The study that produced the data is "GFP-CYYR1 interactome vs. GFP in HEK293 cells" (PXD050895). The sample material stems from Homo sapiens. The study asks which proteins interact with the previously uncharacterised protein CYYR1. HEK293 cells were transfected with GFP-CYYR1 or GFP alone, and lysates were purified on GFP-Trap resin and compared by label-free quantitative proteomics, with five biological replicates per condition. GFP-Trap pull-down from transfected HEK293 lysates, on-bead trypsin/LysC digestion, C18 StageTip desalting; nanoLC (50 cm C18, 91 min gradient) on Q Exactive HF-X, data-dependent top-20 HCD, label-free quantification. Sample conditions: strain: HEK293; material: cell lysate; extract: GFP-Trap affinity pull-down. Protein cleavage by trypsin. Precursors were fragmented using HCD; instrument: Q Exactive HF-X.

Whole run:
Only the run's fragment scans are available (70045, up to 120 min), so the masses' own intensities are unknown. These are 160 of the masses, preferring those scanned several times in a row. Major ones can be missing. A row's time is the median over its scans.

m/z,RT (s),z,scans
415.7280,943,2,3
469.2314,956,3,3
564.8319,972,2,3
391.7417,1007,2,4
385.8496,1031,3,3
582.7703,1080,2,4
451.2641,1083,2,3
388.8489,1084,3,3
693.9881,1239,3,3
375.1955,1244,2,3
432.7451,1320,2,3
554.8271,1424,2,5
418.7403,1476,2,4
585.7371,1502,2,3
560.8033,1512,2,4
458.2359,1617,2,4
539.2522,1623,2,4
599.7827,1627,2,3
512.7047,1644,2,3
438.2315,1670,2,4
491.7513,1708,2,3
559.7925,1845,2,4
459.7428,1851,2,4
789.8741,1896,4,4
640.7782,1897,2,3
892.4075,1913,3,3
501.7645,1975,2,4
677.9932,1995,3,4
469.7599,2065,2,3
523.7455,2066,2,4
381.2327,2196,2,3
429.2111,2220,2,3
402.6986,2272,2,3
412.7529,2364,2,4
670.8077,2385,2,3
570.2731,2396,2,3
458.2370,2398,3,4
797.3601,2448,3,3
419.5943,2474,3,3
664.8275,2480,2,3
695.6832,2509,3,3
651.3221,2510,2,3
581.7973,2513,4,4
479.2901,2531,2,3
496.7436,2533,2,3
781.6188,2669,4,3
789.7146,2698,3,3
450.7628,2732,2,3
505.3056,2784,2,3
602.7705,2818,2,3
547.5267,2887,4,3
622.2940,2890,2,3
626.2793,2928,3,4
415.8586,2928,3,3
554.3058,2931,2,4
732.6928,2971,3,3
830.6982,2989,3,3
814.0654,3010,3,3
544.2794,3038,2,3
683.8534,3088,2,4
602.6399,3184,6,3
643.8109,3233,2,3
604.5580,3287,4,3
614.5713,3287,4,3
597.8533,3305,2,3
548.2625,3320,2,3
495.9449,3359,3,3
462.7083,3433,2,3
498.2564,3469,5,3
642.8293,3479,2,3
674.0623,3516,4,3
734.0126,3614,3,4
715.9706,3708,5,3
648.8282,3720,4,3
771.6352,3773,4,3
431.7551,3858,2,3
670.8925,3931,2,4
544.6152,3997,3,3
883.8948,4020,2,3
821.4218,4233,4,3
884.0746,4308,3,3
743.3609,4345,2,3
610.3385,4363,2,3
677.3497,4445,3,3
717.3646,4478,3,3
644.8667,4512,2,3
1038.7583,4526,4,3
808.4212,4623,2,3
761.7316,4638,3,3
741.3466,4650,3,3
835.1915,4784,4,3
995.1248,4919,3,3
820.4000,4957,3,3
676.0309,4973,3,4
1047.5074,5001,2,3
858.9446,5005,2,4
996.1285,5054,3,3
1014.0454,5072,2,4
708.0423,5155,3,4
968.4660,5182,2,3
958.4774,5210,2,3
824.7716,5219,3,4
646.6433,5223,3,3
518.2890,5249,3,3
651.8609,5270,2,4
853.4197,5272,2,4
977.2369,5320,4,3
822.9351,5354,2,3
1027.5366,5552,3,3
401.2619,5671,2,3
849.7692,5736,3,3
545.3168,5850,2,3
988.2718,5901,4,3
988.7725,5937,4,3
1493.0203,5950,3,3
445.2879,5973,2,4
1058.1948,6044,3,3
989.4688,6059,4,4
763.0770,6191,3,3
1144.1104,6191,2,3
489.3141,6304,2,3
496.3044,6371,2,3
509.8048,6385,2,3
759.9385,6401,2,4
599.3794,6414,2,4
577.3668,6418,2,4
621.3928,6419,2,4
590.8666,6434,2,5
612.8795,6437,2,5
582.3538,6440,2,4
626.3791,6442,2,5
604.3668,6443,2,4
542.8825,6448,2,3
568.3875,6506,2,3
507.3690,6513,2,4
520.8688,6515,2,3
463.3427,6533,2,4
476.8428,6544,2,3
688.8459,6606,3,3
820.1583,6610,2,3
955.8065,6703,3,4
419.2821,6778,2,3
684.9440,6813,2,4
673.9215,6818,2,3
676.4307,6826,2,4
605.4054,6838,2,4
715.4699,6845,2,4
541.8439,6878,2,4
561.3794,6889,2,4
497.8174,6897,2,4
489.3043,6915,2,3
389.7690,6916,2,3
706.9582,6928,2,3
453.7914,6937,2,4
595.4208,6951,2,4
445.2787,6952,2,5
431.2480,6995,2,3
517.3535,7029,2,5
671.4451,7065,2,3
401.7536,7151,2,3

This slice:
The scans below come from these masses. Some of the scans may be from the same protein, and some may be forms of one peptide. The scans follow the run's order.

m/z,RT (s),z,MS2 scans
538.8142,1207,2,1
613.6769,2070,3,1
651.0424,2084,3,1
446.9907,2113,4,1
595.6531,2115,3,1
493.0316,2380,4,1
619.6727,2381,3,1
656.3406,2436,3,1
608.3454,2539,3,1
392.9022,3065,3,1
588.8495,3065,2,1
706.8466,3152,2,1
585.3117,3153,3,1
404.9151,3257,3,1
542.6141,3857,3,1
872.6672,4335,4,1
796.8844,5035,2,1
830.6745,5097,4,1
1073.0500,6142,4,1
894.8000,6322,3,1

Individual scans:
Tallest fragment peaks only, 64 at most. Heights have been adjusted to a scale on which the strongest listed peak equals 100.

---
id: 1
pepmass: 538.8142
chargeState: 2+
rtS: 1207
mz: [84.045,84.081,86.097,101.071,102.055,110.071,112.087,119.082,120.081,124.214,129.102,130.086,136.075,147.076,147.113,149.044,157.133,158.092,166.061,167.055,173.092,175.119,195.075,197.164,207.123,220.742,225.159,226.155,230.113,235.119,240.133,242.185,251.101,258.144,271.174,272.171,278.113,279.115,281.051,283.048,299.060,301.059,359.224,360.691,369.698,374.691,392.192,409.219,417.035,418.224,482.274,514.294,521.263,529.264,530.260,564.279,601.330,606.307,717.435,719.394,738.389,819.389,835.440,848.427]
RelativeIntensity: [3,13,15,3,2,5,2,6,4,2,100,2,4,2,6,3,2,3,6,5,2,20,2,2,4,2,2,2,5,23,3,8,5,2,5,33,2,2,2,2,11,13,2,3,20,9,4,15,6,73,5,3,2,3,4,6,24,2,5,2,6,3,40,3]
Proposed sequence: LKPHSLEPR
Match confidence: near certain, 99%
Protein: RING finger protein unkempt homolog (UNK, Q9C0B0)
Annotated peaks:
imm. E-H2O	84.045
imm. K-NH3	84.081
imm. L/I	86.097
imm. E	102.055
imm. H	110.071
imm. R-NH3	112.087
y1-NH3	158.092
y1	175.119
internal PH-CO	207.123
b2-NH3	225.159
internal KP	226.155
internal PH	235.119
b2	242.185
y2	272.171
y6-H2O++	360.691
y6++	369.698
y7-H2O++	409.219
y7++	418.224
y8++	482.274
y4	514.294
internal PHSLE	564.279
y5	601.330
y6	738.389
y7	835.440

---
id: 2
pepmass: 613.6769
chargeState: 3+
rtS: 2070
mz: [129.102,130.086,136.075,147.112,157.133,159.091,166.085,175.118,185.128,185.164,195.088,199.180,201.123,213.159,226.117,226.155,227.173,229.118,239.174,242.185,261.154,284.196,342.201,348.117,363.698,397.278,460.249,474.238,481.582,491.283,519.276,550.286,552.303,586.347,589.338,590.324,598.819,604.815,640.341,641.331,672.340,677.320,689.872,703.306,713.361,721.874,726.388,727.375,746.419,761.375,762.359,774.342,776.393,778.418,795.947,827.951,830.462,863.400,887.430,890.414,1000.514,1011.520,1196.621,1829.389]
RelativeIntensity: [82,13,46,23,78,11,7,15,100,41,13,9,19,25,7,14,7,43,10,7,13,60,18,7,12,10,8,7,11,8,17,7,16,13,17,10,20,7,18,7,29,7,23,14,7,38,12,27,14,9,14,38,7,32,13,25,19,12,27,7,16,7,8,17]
Proposed sequence: ALVIVM[+15.9949]GKEGVHGGTLNK
Match confidence: near certain, 99%
Protein: a variant or close relative of Profilin-2 (PFN2, P35080)
Annotated peaks:
y1-H2O	129.102
y1-NH3	130.086
y1	147.112
a2	157.133
b2	185.128
y2	261.154
b3	284.196
y7++	363.698
b4	397.278
y15+++	519.276
y16+++	552.303
y12++	598.819
y13-CH4SO++	640.341
y13++	672.340
y14-CH4SO++	689.872
y14-NH3++	713.361
y14++	721.874
y7	726.388
y15-CH4SO++	746.419
y15++	778.418
y16-CH4SO++	795.947
y16++	827.951
y10	1011.520

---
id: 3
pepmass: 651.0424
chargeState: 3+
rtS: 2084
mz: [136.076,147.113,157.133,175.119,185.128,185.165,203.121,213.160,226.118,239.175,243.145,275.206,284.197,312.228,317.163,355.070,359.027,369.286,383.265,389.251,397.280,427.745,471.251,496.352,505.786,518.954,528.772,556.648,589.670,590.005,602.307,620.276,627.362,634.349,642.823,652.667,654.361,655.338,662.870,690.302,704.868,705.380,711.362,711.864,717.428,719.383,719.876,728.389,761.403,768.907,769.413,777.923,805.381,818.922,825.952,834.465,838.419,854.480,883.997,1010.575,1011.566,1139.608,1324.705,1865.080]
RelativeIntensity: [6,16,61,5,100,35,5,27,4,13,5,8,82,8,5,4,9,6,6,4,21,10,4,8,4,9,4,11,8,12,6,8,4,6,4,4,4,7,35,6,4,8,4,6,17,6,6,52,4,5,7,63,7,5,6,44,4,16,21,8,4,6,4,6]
Compared with scan 2, the neutral mass is about 112.10 Da heavier. The peaks in common include scan 2's b2, b3, b4 and y1. Moved by the same mass, divided by the ion's charge: scan 2's y13++ to 728.389 (y14++ here), y14++ to 777.923 (y15++ here), y15++ to 834.465 (y16++ here), y15+++ to 556.648 (y16+++ here), y16++ to 883.997 (y17++ here).
Proposed sequence: ALVIVMGKEGVHGGTLNKK
Match confidence: near certain, 99%
Protein: a variant or close relative of Profilin-2 (PFN2, P35080)
Annotated peaks:
y1	147.113
a2	157.133
b2	185.128
internal LV-CO	185.165
internal LV	213.160
internal NK	243.145
y2	275.206
b3	284.197
internal VIV	312.228
internal MGK	317.163
a4	369.286
y3	389.251
b4	397.280
y8++	427.745
b5	496.352
y10++	505.786
y16+++	556.648
y17+++	589.670
y17+++ isotope	590.005
y18+++	627.362
y13-NH3++	654.361
y13++	662.870
y7	717.428
y14-H2O++	719.383
y14-NH3++	719.876
y14++	728.389
y15-NH3++	769.413
y15++	777.923
y16-NH3++	825.952
y16++	834.465
y8	854.480
y17++	883.997
y10	1010.575
y11	1139.608

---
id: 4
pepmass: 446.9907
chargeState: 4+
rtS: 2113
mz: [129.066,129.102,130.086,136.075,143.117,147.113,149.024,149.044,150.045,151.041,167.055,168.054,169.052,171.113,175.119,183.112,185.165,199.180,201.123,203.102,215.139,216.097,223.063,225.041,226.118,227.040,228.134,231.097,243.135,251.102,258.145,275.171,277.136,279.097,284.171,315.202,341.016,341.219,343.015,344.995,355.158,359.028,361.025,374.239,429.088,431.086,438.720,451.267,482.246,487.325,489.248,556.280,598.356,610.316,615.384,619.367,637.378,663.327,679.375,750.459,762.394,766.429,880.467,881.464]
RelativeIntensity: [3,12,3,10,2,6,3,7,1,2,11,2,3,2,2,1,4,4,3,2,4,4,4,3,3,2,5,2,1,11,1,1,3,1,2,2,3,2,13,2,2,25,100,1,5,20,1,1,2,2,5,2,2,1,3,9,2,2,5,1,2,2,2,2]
Proposed sequence: GAVLPQEISQVNQHHK
Match confidence: very likely, 90%
Protein: 5'-3' exoribonuclease 1 (XRN1, Q8IZH2)
Annotated peaks:
b2	129.066
y1-H2O	129.102
y1-NH3	130.086
y1	147.113
b3	228.134
y2	284.171
b4	341.219
y12+++	482.246
y8++	489.248
y10++	610.316
y5	663.327
y6	762.394

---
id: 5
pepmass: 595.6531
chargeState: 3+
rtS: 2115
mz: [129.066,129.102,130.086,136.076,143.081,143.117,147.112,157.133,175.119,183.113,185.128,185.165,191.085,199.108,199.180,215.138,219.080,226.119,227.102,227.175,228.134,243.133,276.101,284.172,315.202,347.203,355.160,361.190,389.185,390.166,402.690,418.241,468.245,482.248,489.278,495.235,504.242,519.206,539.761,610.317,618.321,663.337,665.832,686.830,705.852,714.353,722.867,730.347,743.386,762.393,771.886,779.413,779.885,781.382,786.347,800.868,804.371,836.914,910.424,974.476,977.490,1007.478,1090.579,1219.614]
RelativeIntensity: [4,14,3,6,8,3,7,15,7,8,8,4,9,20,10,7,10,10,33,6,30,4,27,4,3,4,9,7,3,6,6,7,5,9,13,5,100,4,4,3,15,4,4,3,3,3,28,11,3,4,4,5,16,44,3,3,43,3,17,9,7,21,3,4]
The same neutral mass as scan 4, at another charge and at about the same time. Recurring here: scan 4's b2, b3, y1, y2, y5, y6 and y10++.
Proposed sequence: GAVLPQEISQVNQHHK
Match confidence: near certain, 99%
Protein: 5'-3' exoribonuclease 1 (XRN1, Q8IZH2)
Annotated peaks:
b2	129.066
y1-H2O	129.102
y1-NH3	130.086
y1	147.112
b3	228.134
y2	284.172
y10++	610.317
y5	663.337
y11-NH3++	665.832
y12-NH3++	714.353
y12++	722.867
y6	762.393
y13++	779.413
y8	977.490
y9	1090.579
y10	1219.614

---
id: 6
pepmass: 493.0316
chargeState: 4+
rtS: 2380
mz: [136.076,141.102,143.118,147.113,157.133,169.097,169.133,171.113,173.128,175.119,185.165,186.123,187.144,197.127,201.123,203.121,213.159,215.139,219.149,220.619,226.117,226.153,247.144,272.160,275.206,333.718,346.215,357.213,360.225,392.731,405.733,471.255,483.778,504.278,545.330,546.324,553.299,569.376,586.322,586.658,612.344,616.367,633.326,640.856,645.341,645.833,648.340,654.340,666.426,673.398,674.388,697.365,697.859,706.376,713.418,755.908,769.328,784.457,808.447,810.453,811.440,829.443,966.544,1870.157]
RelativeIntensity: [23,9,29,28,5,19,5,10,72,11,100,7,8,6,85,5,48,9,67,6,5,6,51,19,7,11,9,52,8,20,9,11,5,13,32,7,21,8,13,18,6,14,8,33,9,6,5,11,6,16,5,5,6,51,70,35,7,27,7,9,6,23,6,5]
Proposed sequence: VLVFVMGKEGVHGGGLNKK
Match confidence: near certain, 99%
Protein: Profilin-2 (PFN2, P35080)
Annotated peaks:
y1	147.113
a2	185.165
b2	213.159
y2	275.206
internal LVF	360.225
y8++	405.733
y14+++	471.255
y10++	483.778
y15+++	504.278
y16+++	553.299
y17+++	586.322
y17+++ isotope	586.658
y12++	612.344
y6	616.367
y13++	640.856
y7	673.398
b14-NH3++	697.365
y14-NH3++	697.859
y14++	706.376
y15++	755.908
y8	810.453
y16++	829.443
y10	966.544
Probably co-isolated: SLAPAPLSTK [z=2] - b2 201.123, b3 272.160, y5 545.330, y7 713.418, y8 784.457

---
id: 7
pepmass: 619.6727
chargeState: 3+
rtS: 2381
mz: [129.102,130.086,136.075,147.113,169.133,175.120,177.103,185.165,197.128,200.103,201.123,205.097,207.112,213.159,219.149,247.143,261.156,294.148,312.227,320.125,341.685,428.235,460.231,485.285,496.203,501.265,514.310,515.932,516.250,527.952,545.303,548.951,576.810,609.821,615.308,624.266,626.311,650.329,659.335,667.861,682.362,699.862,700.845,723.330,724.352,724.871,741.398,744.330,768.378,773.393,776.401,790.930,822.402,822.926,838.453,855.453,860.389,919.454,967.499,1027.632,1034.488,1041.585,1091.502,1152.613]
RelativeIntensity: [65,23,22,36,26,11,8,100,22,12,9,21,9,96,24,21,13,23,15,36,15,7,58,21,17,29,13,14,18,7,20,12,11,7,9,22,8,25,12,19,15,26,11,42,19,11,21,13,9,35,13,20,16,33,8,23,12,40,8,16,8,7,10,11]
Against scan 6, the neutral mass is about 112.10 Da lighter. The peaks in common include that scan's b2 and y1. Shifted by that mass, divided by the ion's charge: that scan's y14++ to 650.329 (y13++ here), y15++ to 699.862 (y14++ here), y16++ to 773.393 (y15++ here), y16+++ to 515.932 (y15+++ here).
Proposed sequence: VLVFVM[+15.9949]GKEGVHGGGLNK
Match confidence: near certain, 99%
Protein: Profilin-2 (PFN2, P35080)
Annotated peaks:
y1-H2O	129.102
y1-NH3	130.086
y1	147.113
a2	185.165
b2	213.159
y2	261.156
b3	312.227
y7++	341.685
y15+++	515.932
y6	545.303
y12++	576.810
y13++	650.329
y14-CH4SO++	667.861
y7	682.362
y14++	699.862
y15-CH4SO++	741.398
y15++	773.393
y16-CH4SO++	790.930
y16++	822.926
y9	838.453
y10	967.499
y12	1152.613
Probably co-isolated: FGDPVVQSDM[+15.9949]K [z=2] - b2 205.097, y2 294.148, b3 320.125, y4 496.203, y5 624.266, y6 723.330, y7 822.402, y8 919.454, y9 1034.488, y10 1091.502

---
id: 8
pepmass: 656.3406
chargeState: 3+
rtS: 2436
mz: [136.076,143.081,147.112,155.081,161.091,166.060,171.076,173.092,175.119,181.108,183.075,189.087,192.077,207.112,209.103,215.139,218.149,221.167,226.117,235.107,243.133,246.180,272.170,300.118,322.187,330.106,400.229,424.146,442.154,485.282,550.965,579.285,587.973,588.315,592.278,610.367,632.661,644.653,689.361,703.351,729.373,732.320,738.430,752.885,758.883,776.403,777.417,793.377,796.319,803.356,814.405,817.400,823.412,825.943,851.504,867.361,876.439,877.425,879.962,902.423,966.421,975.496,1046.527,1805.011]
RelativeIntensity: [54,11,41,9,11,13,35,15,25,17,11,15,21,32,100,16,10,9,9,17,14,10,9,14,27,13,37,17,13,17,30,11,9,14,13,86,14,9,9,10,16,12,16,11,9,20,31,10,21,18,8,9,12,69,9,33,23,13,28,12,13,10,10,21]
Proposed sequence: AHLEQVDKAVFHMQSVK
Match confidence: near certain, 99%
Protein: RING finger protein unkempt homolog (UNK, Q9C0B0)
Annotated peaks:
y1	147.112
a2	181.108
b2	209.103
b4++	226.117
y2	246.180
b3	322.187
b5	579.285
y16+++	632.661
y6	729.373
b7	793.377
y14-H2O++	814.405
y14++	823.412
y7	876.439
y15++	879.962
y8	975.496
y9	1046.527

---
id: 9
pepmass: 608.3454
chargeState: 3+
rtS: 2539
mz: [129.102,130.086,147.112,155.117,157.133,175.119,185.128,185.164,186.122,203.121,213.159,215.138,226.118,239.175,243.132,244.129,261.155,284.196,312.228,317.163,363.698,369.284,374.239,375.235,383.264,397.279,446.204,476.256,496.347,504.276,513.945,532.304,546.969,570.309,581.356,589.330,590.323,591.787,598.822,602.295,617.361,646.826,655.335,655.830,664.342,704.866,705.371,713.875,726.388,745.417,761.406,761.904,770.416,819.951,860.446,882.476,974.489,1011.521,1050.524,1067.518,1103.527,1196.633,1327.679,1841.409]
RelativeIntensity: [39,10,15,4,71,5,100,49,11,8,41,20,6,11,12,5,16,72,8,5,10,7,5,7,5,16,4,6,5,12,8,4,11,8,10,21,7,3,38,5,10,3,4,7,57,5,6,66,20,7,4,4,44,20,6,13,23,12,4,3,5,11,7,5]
Relative to scan 2, this peptide measures about 15.99 Da lighter. Shared peaks include scan 2's b3, b4, y1, y2, y7, y7++, y10 and y12++. Moved by the same mass, divided by the ion's charge: that scan's y13++ to 664.342, y14++ to 713.875, y15++ to 770.416, y15+++ to 513.945, y16++ to 819.951.
Proposed sequence: ALVIVMGKEGVHGGTLNK
Match confidence: near certain, 99%
Protein: a variant or close relative of Profilin-2 (PFN2, P35080)
Annotated peaks:
y1-H2O	129.102
y1-NH3	130.086
y1	147.112
a2	157.133
b2	185.128
internal LV-CO	185.164
internal GK	186.122
internal LV	213.159
internal TL	215.138
y2-NH3	244.129
y2	261.155
b3	284.196
internal VIV	312.228
internal MGK	317.163
y7++	363.698
a4	369.284
y3	374.239
b4	397.279
internal MGKE	446.204
b5	496.347
y15+++	513.945
y5	532.304
y16+++	546.969
y11++	570.309
y6	589.330
y12++	598.822
y13-H2O++	655.335
y13-NH3++	655.830
y13++	664.342
y14-H2O++	704.866
y14-H2O++ isotope	705.371
y14++	713.875
y7	726.388
y15-H2O++	761.406
y15-NH3++	761.904
y15++	770.416
y16++	819.951
y9	882.476
y10	1011.521
y12	1196.633
y13	1327.679
Probably co-isolated: LENDQIESLR [z=2] - y1 175.119, b2 243.132, y3 375.235, y4 504.276, y5 617.361, y6 745.417, y7 860.446, y8 974.489, y9 1103.527

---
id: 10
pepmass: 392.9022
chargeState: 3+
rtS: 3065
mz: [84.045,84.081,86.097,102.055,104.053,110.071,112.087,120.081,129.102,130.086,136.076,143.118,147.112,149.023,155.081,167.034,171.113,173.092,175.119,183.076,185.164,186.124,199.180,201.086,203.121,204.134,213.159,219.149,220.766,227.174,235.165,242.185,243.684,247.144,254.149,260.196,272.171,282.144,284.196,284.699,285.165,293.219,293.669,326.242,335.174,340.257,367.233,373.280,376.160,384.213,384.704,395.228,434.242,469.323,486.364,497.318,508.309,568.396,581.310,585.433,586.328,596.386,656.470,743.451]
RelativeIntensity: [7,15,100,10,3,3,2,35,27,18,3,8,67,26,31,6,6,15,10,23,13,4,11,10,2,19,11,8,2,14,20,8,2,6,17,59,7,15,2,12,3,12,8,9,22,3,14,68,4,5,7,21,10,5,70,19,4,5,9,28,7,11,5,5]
Proposed sequence: AGRVLVFVMGK
Match confidence: near certain, 99%
Protein: Profilin-2 (PFN2, P35080)
Annotated peaks:
imm. K-NH3	84.081
imm. L/I	86.097
imm. M	104.053
imm. R-NH3	112.087
imm. F	120.081
y1-H2O	129.102
y1-NH3	130.086
y1	147.112
y2-H2O	186.124
y2	204.134
b3	285.165
y3	335.174
y4	434.242
a5	469.323
b5	497.318
y5	581.310
b6	596.386
b7	743.451

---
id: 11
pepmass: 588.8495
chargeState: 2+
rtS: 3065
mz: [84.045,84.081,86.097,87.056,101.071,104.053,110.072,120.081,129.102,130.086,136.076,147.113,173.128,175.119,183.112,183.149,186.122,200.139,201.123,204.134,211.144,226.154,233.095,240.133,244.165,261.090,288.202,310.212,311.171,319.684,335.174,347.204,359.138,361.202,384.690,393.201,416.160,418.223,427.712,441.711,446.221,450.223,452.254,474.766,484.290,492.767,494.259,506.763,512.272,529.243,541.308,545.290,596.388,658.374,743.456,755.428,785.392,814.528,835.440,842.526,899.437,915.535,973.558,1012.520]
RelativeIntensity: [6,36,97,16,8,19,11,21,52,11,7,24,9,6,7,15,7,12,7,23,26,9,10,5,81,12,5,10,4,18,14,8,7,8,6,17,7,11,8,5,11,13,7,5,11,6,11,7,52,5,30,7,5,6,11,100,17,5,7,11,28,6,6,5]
The same neutral mass as scan 10, at another charge and at about the same time. Recurring here: that scan's b6, b7, y1, y2 and y3.
Proposed sequence: AGRVLVFVMGK
Match confidence: near certain, 99%
Protein: Profilin-2 (PFN2, P35080)
Annotated peaks:
imm. K-NH3	84.081
imm. L/I	86.097
a2	101.071
imm. M	104.053
imm. F	120.081
y1-H2O	129.102
y1-NH3	130.086
y1	147.113
y2-H2O	186.122
y2	204.134
y3	335.174
b6	596.388
b7	743.456
a8	814.528
b8	842.526
b9	973.558

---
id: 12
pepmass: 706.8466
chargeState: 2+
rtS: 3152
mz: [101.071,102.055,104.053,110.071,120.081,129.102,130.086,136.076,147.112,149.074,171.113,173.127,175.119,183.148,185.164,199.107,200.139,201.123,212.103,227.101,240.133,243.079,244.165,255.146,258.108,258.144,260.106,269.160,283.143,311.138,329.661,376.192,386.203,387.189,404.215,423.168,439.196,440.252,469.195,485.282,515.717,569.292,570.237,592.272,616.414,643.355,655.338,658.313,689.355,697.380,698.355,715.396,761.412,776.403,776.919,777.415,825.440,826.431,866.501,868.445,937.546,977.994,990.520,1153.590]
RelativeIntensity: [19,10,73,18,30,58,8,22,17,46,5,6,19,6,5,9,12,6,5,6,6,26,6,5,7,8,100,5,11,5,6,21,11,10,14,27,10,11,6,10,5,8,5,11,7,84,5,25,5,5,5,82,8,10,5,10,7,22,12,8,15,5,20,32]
Proposed sequence: MQYFQPTIQEK
Match confidence: near certain, 99%
Protein: 5'-3' exoribonuclease 1 (XRN1, Q8IZH2)
Annotated peaks:
imm. Q	101.071
imm. E	102.055
imm. M	104.053
imm. F	120.081
y1-H2O	129.102
y1-NH3	130.086
imm. Y	136.076
y1	147.112
internal PT-CO	171.113
internal PT	199.107
b2-NH3	243.079
internal QE	258.108
y2-H2O	258.144
b2	260.106
internal YF-CO	283.143
internal YF	311.138
y3-H2O	386.203
y3-NH3	387.189
y3	404.215
b3	423.168
internal QYF	439.196
internal QPTI	440.252
internal PTIQE	569.292
b4	570.237
y6-H2O	697.380
y6	715.396
y7-H2O	825.440
y7-NH3	826.431
y8	990.520
y9	1153.590

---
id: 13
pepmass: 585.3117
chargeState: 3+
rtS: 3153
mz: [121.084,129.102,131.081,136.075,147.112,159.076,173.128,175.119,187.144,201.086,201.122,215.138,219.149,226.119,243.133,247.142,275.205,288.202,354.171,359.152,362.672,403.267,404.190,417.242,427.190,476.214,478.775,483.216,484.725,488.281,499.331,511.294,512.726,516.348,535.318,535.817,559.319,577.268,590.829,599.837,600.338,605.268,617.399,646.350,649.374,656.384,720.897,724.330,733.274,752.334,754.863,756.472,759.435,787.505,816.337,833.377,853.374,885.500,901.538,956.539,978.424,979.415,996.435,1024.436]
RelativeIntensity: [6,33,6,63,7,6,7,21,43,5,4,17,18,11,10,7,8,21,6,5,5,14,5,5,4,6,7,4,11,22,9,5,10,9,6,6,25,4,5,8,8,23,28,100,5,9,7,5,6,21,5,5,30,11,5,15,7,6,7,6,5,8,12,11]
Proposed sequence: DREGFFTNGLTLGAKK
Match confidence: near certain, 99%
Protein: Profilin-2 (PFN2, P35080)
Annotated peaks:
y1-H2O	129.102
y1	147.112
y2	275.205
y4	403.267
b7++	427.190
y5-NH3	499.331
b9++	512.726
y5	516.348
a5	577.268
b5	605.268
y6	617.399
b6	752.334
y8	787.505
b7	853.374
y9	901.538
b9	1024.436
Probably co-isolated: VFDKDGNGYISAAELR [z=3] - y1 175.119, b2 247.142, y2 288.202, y3 417.242, y4 488.281, y5 559.319, y6 646.350, y7 759.435, b8 833.377, b9 996.435

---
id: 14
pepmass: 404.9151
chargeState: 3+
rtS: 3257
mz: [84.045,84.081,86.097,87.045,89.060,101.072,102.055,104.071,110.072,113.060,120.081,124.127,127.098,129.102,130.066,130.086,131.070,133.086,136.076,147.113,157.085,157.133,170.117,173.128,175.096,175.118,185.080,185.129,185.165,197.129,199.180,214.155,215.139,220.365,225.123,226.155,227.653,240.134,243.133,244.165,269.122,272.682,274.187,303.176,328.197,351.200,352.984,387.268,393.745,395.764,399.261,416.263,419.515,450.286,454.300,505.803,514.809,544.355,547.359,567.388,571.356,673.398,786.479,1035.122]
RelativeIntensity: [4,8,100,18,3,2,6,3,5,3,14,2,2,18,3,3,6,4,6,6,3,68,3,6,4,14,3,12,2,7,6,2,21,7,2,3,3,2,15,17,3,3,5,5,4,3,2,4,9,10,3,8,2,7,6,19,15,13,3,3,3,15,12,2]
Proposed sequence: AIELLEKLQR
Match confidence: near certain, 99%
Protein: Protein lin-7 homolog C (LIN7C, Q9NUP9)
Annotated peaks:
imm. E-H2O	84.045
imm. K-NH3	84.081
imm. L/I	86.097
imm. Q	101.072
imm. E	102.055
a2	157.133
y1	175.118
b2	185.129
internal IE-CO	215.139
internal IE-H2O	225.123
internal IE	243.133
y4++	272.682
y2	303.176
y5-H2O++	328.197
y6++	393.745
y3	416.263
y7++	450.286
y8-H2O++	505.803
y8++	514.809
y4	544.355
y9++	571.356
y5	673.398
y6	786.479

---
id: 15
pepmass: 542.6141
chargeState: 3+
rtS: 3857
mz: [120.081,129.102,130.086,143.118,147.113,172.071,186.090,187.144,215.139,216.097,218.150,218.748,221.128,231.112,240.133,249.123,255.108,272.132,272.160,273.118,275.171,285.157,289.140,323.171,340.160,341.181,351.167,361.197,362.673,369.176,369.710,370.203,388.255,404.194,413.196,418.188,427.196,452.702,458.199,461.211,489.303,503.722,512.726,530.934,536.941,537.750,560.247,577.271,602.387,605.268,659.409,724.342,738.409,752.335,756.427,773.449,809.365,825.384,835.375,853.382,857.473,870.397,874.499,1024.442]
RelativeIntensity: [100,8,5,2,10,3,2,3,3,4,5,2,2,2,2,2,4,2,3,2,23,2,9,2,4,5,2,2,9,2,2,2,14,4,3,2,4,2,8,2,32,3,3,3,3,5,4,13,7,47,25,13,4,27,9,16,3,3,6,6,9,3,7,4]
Compared with scan 13, this peptide measures about 128.09 Da lighter. The peaks in common include scan 13's b5, b6, b7, b7++, b9, b9++ and y1. Shifted by that mass: scan 13's y4 to 275.171 (y3 here), y5 to 388.255 (y4 here), y6 to 489.303 (y5 here), y8 to 659.409 (y7 here), y9 to 773.449 (y8 here).
Proposed sequence: DREGFFTNGLTLGAK
Match confidence: near certain, 99%
Protein: Profilin-2 (PFN2, P35080)
Annotated peaks:
imm. F	120.081
y1-H2O	129.102
y1-NH3	130.086
y1	147.113
internal NG	172.071
internal LT-CO	187.144
internal LT	215.139
internal TN	216.097
y2	218.150
internal FT-CO	221.128
internal FT-H2O	231.112
internal FT	249.123
b2-NH3	255.108
b2	272.132
internal GLT	272.160
internal TNG	273.118
y3	275.171
internal NGL	285.157
y4	388.255
b7-H2O++	418.188
b7++	427.196
b4	458.199
y5	489.303
b9-H2O++	503.722
b9++	512.726
parent-NH3+++	536.941
a5	577.271
y6	602.387
b5	605.268
y7	659.409
a6	724.342
b6	752.335
y8-NH3	756.427
y8	773.449
a7	825.384
b7-H2O	835.375
b7	853.382
y9-NH3	857.473
y9	874.499
b9	1024.442

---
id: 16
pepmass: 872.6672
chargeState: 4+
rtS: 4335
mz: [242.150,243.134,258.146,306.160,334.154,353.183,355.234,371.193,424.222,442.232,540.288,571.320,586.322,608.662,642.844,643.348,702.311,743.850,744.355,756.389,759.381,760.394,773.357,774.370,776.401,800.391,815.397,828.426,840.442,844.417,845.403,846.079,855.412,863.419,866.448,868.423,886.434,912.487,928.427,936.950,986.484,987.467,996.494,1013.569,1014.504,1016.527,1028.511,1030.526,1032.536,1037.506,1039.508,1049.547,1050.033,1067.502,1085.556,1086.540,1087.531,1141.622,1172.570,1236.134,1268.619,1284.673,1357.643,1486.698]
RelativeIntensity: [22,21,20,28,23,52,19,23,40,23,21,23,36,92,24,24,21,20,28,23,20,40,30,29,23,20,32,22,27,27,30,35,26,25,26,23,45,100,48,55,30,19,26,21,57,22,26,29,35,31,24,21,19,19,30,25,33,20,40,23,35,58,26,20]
Proposed sequence: ELQAMEALQNGQTTVEGSIEGQSAGAASHAMIEK via the M+1 peak
Match confidence: likely, 80%
Other contenders: ELQAMEALQN[+0.9840]GQTTVEGSIEGQSAGAASHAMIEK (long shot, 5%)
Protein: RING finger protein unkempt homolog (UNK, Q9C0B0)
Annotated peaks for the leading candidate:
internal LQ	242.150
b2	243.134
y2-H2O	258.146
b3-H2O	353.183
b3	371.193
b4-H2O	424.222
b4	442.232
b6	702.311
y15++	743.850
y15++ isotope	744.355
b7	773.357
y16++	800.391
y7	815.397
y18-H2O++	863.419
b8-H2O	868.423
b8	886.434
y19-NH3++	928.427
y19++	936.950
y20++	986.484
b9-H2O	996.494
b9	1014.504
y31+++	1039.508
y11	1085.556
y22++	1087.531
y12	1172.570
y14	1357.643
y15	1486.698

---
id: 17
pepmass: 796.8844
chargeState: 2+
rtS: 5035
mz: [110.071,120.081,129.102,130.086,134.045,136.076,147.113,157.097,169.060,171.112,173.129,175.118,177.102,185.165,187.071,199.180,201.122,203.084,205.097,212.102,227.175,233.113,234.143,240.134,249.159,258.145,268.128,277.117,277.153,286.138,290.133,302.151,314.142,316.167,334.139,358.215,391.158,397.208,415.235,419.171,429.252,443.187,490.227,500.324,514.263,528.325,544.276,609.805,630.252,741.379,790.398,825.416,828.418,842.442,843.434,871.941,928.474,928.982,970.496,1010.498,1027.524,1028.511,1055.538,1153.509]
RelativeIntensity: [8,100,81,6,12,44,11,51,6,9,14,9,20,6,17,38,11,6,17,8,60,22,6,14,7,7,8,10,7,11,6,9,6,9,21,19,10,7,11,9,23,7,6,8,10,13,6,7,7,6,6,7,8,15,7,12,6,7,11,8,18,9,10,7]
Proposed sequence: LLMAVENAQGFEGVD
Match confidence: near certain, 99%
Protein: E3 ubiquitin-protein ligase NEDD4-like (NEDD4L, Q96PU5)
Annotated peaks:
imm. F	120.081
y1	134.045
a2	199.180
b2	227.175
y2	233.113
internal EGV-H2O	268.128
internal EGV	286.138
y3	290.133
internal MAV	302.151
internal LMA	316.167
internal GFE	334.139
b3	358.215
internal GFEG	391.158
internal LMAV	415.235
y4	419.171
b4	429.252
internal ENAQ	443.187
a5	500.324
b5	528.325
b8-NH3	825.416
b8	842.442
b9	970.496
b10-NH3	1010.498
b10	1027.524

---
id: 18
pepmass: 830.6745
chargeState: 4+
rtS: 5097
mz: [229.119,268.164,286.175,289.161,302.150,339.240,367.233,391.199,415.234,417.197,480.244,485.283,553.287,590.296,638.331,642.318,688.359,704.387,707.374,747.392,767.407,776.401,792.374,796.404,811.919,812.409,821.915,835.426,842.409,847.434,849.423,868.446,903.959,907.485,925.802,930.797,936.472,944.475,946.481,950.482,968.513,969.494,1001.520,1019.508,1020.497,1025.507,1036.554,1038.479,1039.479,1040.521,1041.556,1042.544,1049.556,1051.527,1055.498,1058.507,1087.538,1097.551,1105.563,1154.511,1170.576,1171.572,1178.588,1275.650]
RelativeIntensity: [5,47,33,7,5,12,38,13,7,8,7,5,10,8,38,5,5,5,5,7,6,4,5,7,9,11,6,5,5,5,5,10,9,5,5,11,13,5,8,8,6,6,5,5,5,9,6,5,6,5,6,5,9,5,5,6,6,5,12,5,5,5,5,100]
Proposed sequence: STEVLPEKTDAVNEALESLESVLRHPADNR
Match confidence: very likely, 90%
Protein: Utrophin (UTRN, P46939)
Annotated peaks:
y2	289.161
b4	417.197
y11-H2O++	638.331
y13++	747.392
y14++	811.919
y7-H2O	847.434
b16++	849.423
y15++	868.446
y16++	903.959
y25+++	930.797
y17++	968.513
y27+++	1001.520
y18++	1025.507
b11	1171.572
y11-H2O	1275.650

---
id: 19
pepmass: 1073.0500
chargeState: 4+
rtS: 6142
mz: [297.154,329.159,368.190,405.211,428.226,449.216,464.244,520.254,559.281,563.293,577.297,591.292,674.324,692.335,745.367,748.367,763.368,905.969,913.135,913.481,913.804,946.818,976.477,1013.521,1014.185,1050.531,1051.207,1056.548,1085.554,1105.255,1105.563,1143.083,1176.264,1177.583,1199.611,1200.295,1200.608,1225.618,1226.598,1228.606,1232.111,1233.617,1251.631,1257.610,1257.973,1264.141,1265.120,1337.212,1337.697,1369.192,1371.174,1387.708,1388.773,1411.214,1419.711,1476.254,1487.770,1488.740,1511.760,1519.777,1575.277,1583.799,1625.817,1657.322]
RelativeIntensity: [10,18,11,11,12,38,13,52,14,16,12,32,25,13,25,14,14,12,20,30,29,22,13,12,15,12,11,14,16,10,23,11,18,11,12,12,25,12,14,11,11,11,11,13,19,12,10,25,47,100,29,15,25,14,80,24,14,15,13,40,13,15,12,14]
Proposed sequence: YVWAATAGGVFQSITPIEIDM[+15.9949]IVGKDREGFFTNGLTLGAK
Match confidence: very likely, 90%
Protein: Profilin-2 (PFN2, P35080)
Annotated peaks:
internal WAA	329.159
internal VWAA	428.226
b3	449.216
b4	520.254
a5	563.293
b5	591.292
b6-H2O	674.324
b6	692.335
b7-H2O	745.367
b7	763.368
y17++	905.969
y25+++	913.135
y26+++	946.818
b10	976.477
y28+++	1013.521
y20++	1085.554
y30+++	1105.255
b11-H2O	1105.563
y21++	1143.083
y33+++	1176.264
y22++	1199.611
y35+++	1233.617
b12	1251.631
y23++	1264.141
y13-NH3	1337.697
y25++	1369.192
y26-NH3++	1411.214
y26++	1419.711
y27++	1476.254
y28++	1519.777
y29-NH3++	1575.277
y29++	1583.799
y15	1625.817
y30++	1657.322

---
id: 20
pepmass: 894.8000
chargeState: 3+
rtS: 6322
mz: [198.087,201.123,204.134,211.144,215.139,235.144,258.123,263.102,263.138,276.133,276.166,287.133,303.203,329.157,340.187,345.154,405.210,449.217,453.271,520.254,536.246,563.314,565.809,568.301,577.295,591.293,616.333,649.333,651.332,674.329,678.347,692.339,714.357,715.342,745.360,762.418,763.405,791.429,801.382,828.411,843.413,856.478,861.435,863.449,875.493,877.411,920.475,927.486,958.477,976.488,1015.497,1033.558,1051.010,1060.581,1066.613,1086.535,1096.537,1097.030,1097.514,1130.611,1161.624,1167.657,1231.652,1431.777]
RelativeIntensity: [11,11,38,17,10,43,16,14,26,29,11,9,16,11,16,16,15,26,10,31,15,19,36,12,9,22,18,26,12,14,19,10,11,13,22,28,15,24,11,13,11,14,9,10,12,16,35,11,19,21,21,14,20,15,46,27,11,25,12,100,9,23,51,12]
Against scan 19, this peptide measures about 1606.79 Da lighter. The peaks in common include scan 19's b3, b4, b5, b6 and b10. Moved by the same mass, divided by the ion's charge: that scan's y25++ to 565.809 (y10++ here).
Proposed sequence: YVWAATAGGVFQSITPIEIDM[+15.9949]IVGK
Match confidence: near certain, 99%
Protein: Profilin-2 (PFN2, P35080)
Annotated peaks:
internal SI	201.123
y2	204.134
internal PI	211.144
internal IT	215.139
a2	235.144
internal WA	258.123
b2	263.138
internal FQ	276.133
internal TAGG	287.133
y3	303.203
internal PIE	340.187
b3	449.217
internal PIEI	453.271
b4	520.254
y10++	565.809
internal PIEID	568.301
b5	591.293
y11++	616.333
b6-H2O	674.329
y6	678.347
b6	692.339
b7-H2O	745.360
y7	791.429
y8-CH4SO	856.478
b9	877.411
y8	920.475
b10-H2O	958.477
b10	976.488
y9	1033.558
y10-CH4SO	1066.613
y10	1130.611
y11-CH4SO	1167.657
y11	1231.652
y13	1431.777

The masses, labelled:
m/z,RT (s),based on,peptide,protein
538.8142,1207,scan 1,LKPHSLEPR,UNK
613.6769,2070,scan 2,ALVIVM[+15.9949]GKEGVHGGTLNK,a variant or close relative of PFN2
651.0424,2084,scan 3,ALVIVMGKEGVHGGTLNKK,a variant or close relative of PFN2
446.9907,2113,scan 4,GAVLPQEISQVNQHHK,XRN1
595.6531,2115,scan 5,GAVLPQEISQVNQHHK,XRN1
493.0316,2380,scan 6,VLVFVMGKEGVHGGGLNKK,PFN2
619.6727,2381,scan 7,VLVFVM[+15.9949]GKEGVHGGGLNK,PFN2
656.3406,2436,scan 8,AHLEQVDKAVFHMQSVK,UNK
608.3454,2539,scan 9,ALVIVMGKEGVHGGTLNK,a variant or close relative of PFN2
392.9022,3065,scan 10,AGRVLVFVMGK,PFN2
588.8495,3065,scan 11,AGRVLVFVMGK,PFN2
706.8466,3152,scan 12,MQYFQPTIQEK,XRN1
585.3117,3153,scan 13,DREGFFTNGLTLGAKK,PFN2
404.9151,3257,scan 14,AIELLEKLQR,LIN7C
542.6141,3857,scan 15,DREGFFTNGLTLGAK,PFN2
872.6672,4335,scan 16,ELQAMEALQNGQTTVEGSIEGQSAGAASHAMIEK via the M+1 peak (uncertain),UNK
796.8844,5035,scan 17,LLMAVENAQGFEGVD,NEDD4L
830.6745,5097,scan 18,STEVLPEKTDAVNEALESLESVLRHPADNR,UTRN
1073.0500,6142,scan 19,YVWAATAGGVFQSITPIEIDM[+15.9949]IVGKDREGFFTNGLTLGAK,PFN2
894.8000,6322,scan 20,YVWAATAGGVFQSITPIEIDM[+15.9949]IVGK,PFN2

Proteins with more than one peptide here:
- Scans 1, 8 and 16: 3 peptides of RING finger protein unkempt homolog (UNK, Q9C0B0). These scans cover residues 165-198, 438-446 and 752-768 of its 810 residues.
- Scans 2, 3, 6, 7, 9, 10, 11, 13, 15, 19 and 20: 9 peptides of Profilin-2 (PFN2, P35080) or of its close relatives.
- Scans 4, 5 and 12: 2 peptides of 5'-3' exoribonuclease 1 (XRN1, Q8IZH2). These scans cover residues 1246-1272 of its 1706 residues.